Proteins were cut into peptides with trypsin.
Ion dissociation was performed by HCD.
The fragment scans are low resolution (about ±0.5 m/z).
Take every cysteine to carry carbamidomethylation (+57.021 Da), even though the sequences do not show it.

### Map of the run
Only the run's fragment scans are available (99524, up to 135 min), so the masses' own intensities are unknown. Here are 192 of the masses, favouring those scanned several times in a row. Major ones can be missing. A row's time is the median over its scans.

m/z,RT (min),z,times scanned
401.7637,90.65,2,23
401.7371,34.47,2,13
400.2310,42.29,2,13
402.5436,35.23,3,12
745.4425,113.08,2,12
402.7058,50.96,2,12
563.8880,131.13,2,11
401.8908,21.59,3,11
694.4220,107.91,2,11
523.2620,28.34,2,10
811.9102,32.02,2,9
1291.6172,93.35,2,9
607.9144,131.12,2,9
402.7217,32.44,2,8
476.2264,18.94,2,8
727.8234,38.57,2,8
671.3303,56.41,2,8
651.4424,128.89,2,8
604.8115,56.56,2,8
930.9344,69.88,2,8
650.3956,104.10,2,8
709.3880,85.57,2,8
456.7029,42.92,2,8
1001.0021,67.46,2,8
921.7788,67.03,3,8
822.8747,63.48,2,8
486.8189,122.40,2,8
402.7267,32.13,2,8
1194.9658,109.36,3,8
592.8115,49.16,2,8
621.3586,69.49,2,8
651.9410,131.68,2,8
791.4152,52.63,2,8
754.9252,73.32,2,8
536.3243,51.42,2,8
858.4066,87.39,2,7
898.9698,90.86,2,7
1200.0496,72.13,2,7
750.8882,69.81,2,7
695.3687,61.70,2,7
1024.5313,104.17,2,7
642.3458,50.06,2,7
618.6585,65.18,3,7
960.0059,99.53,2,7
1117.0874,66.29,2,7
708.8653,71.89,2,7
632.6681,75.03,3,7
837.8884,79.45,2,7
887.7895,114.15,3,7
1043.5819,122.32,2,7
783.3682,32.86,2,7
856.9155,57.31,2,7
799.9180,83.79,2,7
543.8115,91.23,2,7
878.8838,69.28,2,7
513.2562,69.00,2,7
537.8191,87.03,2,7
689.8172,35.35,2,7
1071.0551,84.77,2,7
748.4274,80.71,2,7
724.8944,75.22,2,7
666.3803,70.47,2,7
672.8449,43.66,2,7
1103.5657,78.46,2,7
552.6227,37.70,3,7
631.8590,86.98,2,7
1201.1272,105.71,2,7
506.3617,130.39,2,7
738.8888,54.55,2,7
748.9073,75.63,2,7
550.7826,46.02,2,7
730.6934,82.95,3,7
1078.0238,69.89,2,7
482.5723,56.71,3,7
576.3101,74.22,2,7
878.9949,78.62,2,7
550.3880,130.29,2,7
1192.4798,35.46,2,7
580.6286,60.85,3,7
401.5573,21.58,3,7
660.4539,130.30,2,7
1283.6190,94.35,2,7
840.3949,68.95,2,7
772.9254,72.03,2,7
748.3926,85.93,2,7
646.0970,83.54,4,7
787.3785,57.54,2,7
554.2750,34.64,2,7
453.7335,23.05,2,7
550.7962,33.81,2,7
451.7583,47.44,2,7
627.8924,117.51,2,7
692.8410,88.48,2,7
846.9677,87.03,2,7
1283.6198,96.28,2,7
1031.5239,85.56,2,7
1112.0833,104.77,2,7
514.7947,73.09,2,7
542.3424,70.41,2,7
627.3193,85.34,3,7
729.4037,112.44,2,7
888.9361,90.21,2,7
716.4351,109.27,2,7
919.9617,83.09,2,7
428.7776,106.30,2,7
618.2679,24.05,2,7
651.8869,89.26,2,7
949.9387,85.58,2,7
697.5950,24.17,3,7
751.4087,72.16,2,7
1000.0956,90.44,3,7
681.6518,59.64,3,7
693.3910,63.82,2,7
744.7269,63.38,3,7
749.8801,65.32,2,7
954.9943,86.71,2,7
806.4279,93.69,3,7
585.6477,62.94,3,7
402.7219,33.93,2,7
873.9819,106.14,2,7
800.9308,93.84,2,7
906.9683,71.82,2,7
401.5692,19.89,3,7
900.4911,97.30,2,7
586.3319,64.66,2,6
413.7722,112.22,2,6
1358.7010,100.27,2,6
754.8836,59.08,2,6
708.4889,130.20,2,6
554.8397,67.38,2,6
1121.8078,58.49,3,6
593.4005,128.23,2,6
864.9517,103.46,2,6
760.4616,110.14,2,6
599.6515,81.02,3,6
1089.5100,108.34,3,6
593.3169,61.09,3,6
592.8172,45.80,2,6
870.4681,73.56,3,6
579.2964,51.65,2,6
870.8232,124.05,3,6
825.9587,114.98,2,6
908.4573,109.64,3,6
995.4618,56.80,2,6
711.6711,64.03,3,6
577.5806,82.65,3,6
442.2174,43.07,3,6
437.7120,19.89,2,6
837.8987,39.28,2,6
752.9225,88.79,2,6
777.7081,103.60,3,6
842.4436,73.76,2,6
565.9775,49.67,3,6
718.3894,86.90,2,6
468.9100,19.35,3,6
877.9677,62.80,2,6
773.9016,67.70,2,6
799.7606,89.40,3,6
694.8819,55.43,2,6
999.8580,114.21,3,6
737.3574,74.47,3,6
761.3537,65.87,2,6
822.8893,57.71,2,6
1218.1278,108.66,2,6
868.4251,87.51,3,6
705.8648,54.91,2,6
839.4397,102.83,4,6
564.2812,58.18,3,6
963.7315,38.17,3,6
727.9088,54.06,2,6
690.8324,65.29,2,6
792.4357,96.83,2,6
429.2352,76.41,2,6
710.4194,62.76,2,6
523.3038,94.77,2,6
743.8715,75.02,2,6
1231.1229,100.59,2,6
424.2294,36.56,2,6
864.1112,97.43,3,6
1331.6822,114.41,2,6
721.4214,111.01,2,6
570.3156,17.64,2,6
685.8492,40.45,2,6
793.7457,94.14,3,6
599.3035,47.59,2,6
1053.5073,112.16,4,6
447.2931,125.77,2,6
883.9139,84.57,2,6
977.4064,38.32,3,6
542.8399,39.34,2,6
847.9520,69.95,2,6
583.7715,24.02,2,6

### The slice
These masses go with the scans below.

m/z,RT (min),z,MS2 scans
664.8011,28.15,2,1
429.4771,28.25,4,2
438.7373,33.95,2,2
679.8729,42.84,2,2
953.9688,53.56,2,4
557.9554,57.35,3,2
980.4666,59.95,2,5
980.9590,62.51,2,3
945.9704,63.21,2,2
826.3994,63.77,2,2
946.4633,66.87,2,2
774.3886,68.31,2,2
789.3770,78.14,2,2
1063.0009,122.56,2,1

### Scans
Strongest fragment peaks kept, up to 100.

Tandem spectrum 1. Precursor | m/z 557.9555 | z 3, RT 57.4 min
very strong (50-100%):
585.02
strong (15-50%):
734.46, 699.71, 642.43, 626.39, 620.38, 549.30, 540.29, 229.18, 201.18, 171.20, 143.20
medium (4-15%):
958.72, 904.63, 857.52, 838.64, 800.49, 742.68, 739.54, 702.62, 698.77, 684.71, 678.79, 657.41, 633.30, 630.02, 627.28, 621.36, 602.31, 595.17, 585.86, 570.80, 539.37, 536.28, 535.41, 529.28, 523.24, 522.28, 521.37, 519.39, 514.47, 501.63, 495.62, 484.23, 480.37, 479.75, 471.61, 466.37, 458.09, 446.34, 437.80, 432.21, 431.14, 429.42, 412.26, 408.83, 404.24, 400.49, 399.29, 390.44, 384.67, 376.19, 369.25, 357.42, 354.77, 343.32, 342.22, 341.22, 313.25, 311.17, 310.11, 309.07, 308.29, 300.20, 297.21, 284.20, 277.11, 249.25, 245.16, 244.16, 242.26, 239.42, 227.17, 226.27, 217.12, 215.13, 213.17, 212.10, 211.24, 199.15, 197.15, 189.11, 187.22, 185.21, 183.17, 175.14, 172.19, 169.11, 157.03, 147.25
Match: no peptide assigned

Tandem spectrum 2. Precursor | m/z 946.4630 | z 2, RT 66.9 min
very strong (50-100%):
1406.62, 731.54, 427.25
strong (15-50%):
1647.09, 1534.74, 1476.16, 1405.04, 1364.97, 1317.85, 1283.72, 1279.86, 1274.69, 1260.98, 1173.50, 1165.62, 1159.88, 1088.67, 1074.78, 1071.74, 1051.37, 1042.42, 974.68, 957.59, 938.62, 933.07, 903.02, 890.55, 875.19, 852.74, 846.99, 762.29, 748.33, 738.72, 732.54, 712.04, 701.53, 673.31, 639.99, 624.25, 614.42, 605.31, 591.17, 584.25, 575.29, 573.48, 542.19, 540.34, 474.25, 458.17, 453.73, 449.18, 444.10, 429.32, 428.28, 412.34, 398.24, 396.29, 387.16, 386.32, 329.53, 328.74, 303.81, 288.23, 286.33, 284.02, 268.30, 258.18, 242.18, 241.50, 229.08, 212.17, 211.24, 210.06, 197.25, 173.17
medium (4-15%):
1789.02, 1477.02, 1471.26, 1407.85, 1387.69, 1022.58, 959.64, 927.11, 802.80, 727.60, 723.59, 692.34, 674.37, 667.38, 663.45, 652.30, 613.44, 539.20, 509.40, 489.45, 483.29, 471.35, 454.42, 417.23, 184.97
Match: IN(deam)GMASGTANQDVTALTAR (prob. 0.95)
Peaks accounted for:
731.54 y7
1088.67 y10
1260.98 y12
1159.88 y11
738.72 y15++
1476.16 y15
614.42 b7-H2O
1317.85 y13
286.33 b3
1647.09 b17
1405.04 y14
268.30 b3-H2O
974.68 y9
732.54 y7 isotope
471.35 b5-NH3
1477.02 y15 isotope

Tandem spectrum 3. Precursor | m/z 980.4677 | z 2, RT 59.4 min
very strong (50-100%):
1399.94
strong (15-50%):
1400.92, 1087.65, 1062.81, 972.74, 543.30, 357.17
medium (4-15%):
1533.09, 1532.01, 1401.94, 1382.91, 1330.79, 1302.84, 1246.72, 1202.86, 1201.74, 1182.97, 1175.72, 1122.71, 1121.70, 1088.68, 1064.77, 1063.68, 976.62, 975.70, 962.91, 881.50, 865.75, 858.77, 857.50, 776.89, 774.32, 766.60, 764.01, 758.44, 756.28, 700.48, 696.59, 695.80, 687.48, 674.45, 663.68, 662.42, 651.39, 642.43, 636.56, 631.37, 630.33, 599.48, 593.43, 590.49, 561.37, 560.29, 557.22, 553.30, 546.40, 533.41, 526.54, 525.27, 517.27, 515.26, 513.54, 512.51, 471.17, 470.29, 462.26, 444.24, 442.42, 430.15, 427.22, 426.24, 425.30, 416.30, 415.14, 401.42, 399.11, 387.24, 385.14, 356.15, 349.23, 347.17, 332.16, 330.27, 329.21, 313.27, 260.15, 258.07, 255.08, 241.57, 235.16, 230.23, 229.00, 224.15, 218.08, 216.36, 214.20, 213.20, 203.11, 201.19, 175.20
Match: TTGSDVPTNDDVQAGDVLR (prob. 0.99)
Peaks accounted for:
1399.94 y13
1400.92 y13 isotope
972.74 y9
543.30 b6-H2O
1087.65 y10
561.37 b6
857.50 y8
387.24 y3
462.26 b5
700.48 y13++
533.41 a6
1201.74 y11
1382.91 y13-NH3
444.24 b5-H2O
1202.86 y11 isotope
175.20 y1 or a2
1330.79 b13
1088.68 y10 isotope
203.11 b2
347.17 b4
329.21 b4-H2O
260.15 b3
758.44 y7

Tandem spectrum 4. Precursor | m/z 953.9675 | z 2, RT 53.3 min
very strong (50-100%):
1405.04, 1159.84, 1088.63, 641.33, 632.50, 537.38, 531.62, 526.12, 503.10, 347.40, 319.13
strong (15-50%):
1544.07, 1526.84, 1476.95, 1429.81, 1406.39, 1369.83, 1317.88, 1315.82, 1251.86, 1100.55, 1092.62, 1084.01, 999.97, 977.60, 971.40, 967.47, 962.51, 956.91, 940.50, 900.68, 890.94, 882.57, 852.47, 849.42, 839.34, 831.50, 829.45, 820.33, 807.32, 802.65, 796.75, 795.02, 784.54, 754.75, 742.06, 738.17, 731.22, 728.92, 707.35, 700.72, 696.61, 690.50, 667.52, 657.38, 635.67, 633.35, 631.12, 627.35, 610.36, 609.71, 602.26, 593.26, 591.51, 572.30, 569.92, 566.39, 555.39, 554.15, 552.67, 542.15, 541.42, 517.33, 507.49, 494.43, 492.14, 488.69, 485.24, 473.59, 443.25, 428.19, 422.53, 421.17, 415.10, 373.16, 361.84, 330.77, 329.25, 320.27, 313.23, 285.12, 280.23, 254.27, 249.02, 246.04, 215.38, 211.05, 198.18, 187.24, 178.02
Relative to scan 2, the neutral mass is about 15.01 Da heavier. Recurring here: scan 2's y10, y11, y13 and y14.
Match: INGM(ox)ASGTANQDVTALTAR (prob. 0.99)
Peaks accounted for:
1088.63 y10
1159.84 y11
1405.04 y14
347.40 y3
632.50 y6
531.62 y5
1317.88 y13
285.12 b3
631.12 y12++
1429.81 b15-H2O
572.30 b6-H2O
633.35 y6 isotope

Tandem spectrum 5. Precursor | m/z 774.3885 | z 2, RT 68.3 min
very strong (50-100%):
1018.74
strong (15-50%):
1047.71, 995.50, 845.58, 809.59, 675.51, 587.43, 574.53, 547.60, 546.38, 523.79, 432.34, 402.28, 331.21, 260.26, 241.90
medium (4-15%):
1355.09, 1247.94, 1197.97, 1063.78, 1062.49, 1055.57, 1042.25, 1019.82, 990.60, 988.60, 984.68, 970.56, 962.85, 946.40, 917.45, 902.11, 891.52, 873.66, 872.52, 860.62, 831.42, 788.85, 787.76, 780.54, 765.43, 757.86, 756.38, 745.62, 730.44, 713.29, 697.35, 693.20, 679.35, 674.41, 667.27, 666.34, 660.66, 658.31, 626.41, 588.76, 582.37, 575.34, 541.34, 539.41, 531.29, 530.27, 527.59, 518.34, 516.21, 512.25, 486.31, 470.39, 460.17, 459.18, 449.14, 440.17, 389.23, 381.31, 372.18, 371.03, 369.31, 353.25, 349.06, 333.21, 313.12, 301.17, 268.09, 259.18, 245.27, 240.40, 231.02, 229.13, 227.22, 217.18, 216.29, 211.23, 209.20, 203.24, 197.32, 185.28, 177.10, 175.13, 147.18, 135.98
Match: DSGAAQPFGSVVVDAK (prob. 0.99)
Peaks accounted for:
1018.74 y10
260.26 b3
402.28 b5
432.34 y4
331.21 b4
175.13 a2
1019.82 y10 isotope
512.25 b6-H2O
203.24 b2
333.21 y3
765.43 p-H2O++
530.27 b6
831.42 b9
147.18 y1
313.12 b4-H2O
185.28 b2-H2O

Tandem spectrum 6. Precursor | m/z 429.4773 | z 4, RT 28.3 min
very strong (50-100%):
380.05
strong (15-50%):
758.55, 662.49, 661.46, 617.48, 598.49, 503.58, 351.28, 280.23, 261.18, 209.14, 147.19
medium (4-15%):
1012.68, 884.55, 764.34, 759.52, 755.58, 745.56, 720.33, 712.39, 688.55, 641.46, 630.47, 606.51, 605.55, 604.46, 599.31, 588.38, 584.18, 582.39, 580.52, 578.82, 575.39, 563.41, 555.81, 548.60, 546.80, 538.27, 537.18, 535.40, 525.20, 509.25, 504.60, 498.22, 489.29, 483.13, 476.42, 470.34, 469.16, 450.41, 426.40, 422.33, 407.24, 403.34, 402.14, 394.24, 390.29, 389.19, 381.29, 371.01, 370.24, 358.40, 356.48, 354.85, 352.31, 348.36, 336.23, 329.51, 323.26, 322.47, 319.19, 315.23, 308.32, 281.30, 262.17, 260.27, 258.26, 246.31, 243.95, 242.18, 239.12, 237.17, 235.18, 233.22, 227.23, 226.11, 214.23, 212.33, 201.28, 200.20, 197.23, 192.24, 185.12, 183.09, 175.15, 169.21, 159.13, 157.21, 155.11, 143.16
Match: AAAHVVGPQEDHTAALK (prob. 0.99)
Peaks accounted for:
147.19 y1
351.28 b4
503.58 y5
143.16 b2
242.18 y2-H2O
260.27 y2
755.58 y7
450.41 b5
214.23 b3
884.55 y8
606.51 b7
588.38 b7-H2O
1012.68 y9

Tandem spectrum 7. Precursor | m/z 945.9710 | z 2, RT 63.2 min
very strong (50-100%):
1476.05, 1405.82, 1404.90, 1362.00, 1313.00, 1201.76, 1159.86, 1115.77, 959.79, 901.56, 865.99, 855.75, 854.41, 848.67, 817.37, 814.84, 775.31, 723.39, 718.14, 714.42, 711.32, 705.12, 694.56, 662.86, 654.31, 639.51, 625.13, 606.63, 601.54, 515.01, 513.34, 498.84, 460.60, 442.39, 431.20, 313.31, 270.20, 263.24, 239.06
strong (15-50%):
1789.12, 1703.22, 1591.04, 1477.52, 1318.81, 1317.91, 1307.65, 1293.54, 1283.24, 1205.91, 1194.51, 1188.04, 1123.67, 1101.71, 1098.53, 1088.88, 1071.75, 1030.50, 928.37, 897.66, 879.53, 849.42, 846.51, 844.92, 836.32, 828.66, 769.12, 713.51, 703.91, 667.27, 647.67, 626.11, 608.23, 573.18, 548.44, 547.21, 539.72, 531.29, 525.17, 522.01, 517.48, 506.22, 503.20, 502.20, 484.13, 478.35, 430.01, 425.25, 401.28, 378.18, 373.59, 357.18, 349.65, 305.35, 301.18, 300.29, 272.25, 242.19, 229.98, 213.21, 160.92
Relative to scan 2, the neutral mass is about 0.98 Da lighter. Shared peaks include scan 2's y10, y11, y13, y14 and y15.
Match: INGMASGTANQDVTALTAR (prob. 0.90)
Peaks accounted for:
1159.86 y11
460.60 y4
1405.82 y14 isotope
1476.05 y15
1404.90 y14
1088.88 y10
846.51 y8
1317.91 y13

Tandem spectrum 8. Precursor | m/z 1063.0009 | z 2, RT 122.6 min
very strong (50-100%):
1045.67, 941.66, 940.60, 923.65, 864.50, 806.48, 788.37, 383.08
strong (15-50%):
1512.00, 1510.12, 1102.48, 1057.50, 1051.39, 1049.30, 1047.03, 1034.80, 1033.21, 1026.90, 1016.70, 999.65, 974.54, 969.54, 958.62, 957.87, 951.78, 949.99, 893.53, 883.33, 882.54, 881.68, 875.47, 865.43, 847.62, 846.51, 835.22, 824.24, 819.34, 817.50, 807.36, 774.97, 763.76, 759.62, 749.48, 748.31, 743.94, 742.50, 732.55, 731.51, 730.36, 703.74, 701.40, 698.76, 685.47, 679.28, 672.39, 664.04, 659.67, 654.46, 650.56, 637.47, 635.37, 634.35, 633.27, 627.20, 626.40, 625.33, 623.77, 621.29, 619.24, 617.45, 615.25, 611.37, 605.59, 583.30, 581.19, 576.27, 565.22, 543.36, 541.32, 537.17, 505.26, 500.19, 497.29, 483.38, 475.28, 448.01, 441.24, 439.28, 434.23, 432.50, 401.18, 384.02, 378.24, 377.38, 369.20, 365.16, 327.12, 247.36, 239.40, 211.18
Match: unassigned

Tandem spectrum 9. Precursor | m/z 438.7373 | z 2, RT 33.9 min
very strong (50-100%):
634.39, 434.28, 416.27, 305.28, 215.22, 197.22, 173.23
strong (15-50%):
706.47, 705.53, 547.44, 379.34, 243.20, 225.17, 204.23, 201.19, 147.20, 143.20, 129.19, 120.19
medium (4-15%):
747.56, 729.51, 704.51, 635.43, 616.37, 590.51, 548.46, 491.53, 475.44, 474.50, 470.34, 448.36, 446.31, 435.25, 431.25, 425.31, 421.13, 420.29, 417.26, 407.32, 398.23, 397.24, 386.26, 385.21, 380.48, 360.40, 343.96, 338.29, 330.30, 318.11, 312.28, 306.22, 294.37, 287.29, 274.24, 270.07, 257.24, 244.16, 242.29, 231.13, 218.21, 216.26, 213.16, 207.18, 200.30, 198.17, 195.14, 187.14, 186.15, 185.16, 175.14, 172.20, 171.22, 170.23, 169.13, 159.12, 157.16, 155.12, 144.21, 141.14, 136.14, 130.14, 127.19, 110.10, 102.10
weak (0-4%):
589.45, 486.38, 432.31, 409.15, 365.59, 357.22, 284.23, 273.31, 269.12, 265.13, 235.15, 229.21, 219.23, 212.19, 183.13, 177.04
Match: ELSIETGK (prob. 0.99)
Peaks accounted for:
634.39 y6
434.28 y4
215.22 a2
305.28 y3
204.23 y2
129.19 y1-H2O
547.44 y5
147.20 y1
225.17 b2-H2O
243.20 b2
312.28 b3-H2O
102.10 a1
616.37 y6-H2O
186.15 y2-H2O
635.43 y6 isotope
330.30 b3
435.25 y4 isotope
287.29 y3-H2O
729.51 y7-H2O
747.56 y7
548.46 y5 isotope
425.31 b4-H2O

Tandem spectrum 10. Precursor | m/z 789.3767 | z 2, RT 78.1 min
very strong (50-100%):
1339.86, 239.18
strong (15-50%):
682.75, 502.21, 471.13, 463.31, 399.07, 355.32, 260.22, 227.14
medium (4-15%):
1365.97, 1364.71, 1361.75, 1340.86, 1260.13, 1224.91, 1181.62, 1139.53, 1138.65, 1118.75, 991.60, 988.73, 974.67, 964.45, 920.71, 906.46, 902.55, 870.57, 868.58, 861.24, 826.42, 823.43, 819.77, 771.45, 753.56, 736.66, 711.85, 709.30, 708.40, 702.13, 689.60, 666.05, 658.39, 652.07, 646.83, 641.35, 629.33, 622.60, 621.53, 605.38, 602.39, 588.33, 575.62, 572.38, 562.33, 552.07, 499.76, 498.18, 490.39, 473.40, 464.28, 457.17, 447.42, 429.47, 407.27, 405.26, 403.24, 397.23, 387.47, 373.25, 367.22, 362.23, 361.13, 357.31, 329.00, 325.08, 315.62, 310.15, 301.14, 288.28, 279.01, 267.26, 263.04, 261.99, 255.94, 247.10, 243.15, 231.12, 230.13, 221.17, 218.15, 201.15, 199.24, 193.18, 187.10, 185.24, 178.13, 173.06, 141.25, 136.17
Match: not identified

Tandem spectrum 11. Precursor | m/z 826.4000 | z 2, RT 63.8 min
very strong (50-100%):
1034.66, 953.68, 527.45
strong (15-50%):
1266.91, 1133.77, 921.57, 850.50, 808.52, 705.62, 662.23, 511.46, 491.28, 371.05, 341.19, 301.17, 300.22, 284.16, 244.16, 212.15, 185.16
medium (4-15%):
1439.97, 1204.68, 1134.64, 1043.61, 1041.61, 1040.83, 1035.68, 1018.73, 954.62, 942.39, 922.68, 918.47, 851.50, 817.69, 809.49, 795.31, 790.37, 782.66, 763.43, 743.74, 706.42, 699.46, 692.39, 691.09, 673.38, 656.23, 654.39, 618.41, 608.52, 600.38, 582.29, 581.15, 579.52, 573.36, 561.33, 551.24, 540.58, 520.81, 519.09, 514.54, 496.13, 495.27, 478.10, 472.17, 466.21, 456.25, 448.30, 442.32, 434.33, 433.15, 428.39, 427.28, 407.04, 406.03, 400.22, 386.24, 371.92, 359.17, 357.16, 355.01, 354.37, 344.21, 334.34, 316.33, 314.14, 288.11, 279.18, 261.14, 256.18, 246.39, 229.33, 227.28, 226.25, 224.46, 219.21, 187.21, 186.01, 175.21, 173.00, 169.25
Match: GGADFAVLASANSTENK (prob. 0.99)
Peaks accounted for:
1034.66 y10
1133.77 y11
921.57 y9
491.28 y4 or a6
850.50 y8
922.68 y9 isotope
1035.68 y10 isotope
817.69 p-H2O++
618.41 b7
692.39 y6
851.50 y8 isotope
261.14 y2
600.38 b7-H2O
1204.68 y12
561.33 y5-NH3
763.43 y7
448.30 b5
1134.64 y11 isotope

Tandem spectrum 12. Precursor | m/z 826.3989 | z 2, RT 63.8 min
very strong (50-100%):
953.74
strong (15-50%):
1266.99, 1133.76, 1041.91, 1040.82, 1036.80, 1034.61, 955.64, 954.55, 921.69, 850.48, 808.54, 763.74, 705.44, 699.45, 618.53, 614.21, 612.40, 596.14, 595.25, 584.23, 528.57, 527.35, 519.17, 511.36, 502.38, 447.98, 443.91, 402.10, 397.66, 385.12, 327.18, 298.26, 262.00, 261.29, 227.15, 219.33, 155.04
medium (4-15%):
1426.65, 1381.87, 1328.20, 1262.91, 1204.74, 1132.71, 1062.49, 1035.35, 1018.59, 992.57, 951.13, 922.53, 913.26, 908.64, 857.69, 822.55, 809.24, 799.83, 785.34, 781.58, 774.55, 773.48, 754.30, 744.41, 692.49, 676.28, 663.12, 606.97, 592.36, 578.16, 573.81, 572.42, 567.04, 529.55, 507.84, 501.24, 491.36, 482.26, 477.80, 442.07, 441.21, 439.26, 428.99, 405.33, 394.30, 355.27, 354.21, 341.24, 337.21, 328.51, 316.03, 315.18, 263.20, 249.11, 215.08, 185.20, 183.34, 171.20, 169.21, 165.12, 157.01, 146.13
The same precursor as scan 11 and at about the same time. Shared peaks include that scan's b7, y2, y6, y8, y9, y10, y11 and y12.
Match: GGADFAVLASANSTENK (prob. 0.99)
Peaks accounted for:
1034.61 y10
921.69 y9
1133.76 y11
519.17 b6
618.53 b7
850.48 y8
261.29 y2
1262.91 b14
692.49 y6
922.53 y9 isotope
1204.74 y12
491.36 y4
501.24 b6-H2O

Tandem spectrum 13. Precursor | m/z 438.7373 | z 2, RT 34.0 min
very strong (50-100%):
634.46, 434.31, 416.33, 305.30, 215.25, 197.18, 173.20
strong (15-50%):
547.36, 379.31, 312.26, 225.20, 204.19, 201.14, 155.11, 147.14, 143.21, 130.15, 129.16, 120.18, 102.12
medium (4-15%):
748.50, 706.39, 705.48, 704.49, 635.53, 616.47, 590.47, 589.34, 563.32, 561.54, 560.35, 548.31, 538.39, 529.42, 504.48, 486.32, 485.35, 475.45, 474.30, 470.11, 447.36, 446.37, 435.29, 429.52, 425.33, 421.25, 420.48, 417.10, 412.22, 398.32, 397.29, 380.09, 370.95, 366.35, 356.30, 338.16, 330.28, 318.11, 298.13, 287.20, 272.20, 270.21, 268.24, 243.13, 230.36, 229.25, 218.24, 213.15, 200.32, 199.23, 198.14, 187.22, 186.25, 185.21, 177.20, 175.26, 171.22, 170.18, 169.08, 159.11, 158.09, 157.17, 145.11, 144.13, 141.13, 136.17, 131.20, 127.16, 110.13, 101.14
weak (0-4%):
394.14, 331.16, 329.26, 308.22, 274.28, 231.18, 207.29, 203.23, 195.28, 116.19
The same precursor as scan 9 and at about the same time. Shared peaks include scan 9's b2, b3, y1, y2, y3, y4, y5 and y6.
Match: ELSIETGK (prob. 0.99)
Peaks accounted for:
215.25 a2
434.31 y4
634.46 y6
305.30 y3
204.19 y2
129.16 y1-H2O
547.36 y5
147.14 y1
102.12 a1
225.20 b2-H2O
312.26 b3-H2O
243.13 b2
186.25 y2-H2O
635.53 y6 isotope
330.28 b3
287.20 y3-H2O
425.33 b4-H2O
435.29 y4 isotope
548.31 y5 isotope

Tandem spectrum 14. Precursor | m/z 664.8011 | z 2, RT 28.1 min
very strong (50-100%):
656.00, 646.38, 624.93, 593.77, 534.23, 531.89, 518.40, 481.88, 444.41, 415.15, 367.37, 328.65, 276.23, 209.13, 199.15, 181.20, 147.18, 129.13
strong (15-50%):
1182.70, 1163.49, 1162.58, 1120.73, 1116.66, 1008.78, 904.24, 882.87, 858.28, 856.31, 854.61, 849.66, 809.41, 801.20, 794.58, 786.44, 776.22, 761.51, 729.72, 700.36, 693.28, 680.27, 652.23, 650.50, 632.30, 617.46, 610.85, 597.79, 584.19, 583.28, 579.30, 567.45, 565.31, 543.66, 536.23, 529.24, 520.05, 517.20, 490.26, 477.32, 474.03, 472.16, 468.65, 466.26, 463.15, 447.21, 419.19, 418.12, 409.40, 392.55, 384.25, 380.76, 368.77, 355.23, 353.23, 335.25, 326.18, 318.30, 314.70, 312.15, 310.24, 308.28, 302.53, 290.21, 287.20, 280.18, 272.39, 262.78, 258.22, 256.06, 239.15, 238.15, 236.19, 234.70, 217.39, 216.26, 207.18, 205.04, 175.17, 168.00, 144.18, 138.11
Match: HAISGYM(ox)YNEK (prob. 0.99)
Peaks accounted for:
209.13 b2
181.20 a2
656.00 p-H2O++
147.18 y1
129.13 y1-H2O
276.23 y2
1120.73 y9
409.40 b4
466.26 b5
700.36 y5
776.22 b7

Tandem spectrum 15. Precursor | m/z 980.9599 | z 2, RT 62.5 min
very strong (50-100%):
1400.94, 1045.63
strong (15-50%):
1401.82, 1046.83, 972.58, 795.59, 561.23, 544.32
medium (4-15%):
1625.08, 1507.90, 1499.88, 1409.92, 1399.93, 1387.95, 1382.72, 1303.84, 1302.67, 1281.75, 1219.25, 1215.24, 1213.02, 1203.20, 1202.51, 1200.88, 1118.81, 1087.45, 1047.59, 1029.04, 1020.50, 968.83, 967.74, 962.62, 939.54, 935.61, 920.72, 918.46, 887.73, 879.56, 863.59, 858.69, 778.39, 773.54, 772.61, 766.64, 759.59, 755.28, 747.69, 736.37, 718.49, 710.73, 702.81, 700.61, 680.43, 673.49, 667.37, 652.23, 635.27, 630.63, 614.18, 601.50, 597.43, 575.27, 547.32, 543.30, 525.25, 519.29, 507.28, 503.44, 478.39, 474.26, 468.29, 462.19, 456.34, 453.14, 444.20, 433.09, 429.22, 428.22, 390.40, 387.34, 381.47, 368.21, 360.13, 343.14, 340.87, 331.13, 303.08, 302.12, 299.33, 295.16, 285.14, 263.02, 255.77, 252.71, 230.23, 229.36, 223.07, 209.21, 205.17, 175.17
Relative to scan 3, the neutral mass is about 0.98 Da heavier. Shared peaks include scan 3's b5, b6 and y3.
Match: TTGSDVPTN(deam)DDVQAGDVLR (prob. 0.90)
Peaks accounted for:
1400.94 y13
561.23 b6
1401.82 y13 isotope
544.32 y10++ or b6-NH3
444.20 b5-H2O
387.34 y3
1499.88 y14
543.30 b6-H2O
630.63 y6
1303.84 y12
1382.72 y13-H2O
175.17 y1 or a2
1087.45 b11-NH3 or y10
462.19 b5
1202.51 y11
759.59 b8

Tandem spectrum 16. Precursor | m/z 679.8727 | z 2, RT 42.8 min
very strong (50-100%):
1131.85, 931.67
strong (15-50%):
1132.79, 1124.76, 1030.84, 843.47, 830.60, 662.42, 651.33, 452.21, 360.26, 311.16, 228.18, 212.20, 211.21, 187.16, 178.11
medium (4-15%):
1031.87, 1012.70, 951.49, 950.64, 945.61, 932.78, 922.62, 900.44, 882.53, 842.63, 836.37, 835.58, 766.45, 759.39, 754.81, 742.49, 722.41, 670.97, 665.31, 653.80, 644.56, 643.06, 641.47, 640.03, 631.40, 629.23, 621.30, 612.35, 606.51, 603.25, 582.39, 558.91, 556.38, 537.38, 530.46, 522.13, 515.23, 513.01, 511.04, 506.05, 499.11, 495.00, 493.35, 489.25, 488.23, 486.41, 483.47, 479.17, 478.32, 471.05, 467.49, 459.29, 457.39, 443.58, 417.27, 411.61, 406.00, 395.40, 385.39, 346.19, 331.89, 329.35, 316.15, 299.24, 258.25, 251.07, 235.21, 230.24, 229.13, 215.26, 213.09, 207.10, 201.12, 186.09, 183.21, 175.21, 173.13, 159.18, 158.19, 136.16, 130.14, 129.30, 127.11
Match: VQTVTAQTALGNR (prob. 0.99)
Peaks accounted for:
1131.85 y11
931.67 y9
1030.84 y10
228.18 b2
830.60 y8
211.21 b2-NH3
311.16 b3-H2O
1132.79 y11 isotope
631.40 y6
932.78 y9 isotope
175.21 y1
530.46 y5
759.39 y7
346.19 y3
329.35 b3
1031.87 y10 isotope
670.97 p-H2O++
742.49 y7-NH3
1012.70 y10-H2O
900.44 b9
882.53 b9-H2O
459.29 y4
158.19 y1-NH3
582.39 b6-H2O

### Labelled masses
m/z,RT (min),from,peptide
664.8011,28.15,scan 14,HAISGYM(ox)YNEK
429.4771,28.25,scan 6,AAAHVVGPQEDHTAALK
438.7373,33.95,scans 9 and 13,ELSIETGK
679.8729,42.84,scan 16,VQTVTAQTALGNR
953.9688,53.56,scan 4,INGM(ox)ASGTANQDVTALTAR
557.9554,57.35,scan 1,unassigned
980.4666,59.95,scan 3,TTGSDVPTNDDVQAGDVLR
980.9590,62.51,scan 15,TTGSDVPTN(deam)DDVQAGDVLR
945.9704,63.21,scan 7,INGMASGTANQDVTALTAR
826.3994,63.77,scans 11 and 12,GGADFAVLASANSTENK
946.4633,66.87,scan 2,IN(deam)GMASGTANQDVTALTAR
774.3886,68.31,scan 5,DSGAAQPFGSVVVDAK
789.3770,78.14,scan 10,unassigned
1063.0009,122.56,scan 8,unassigned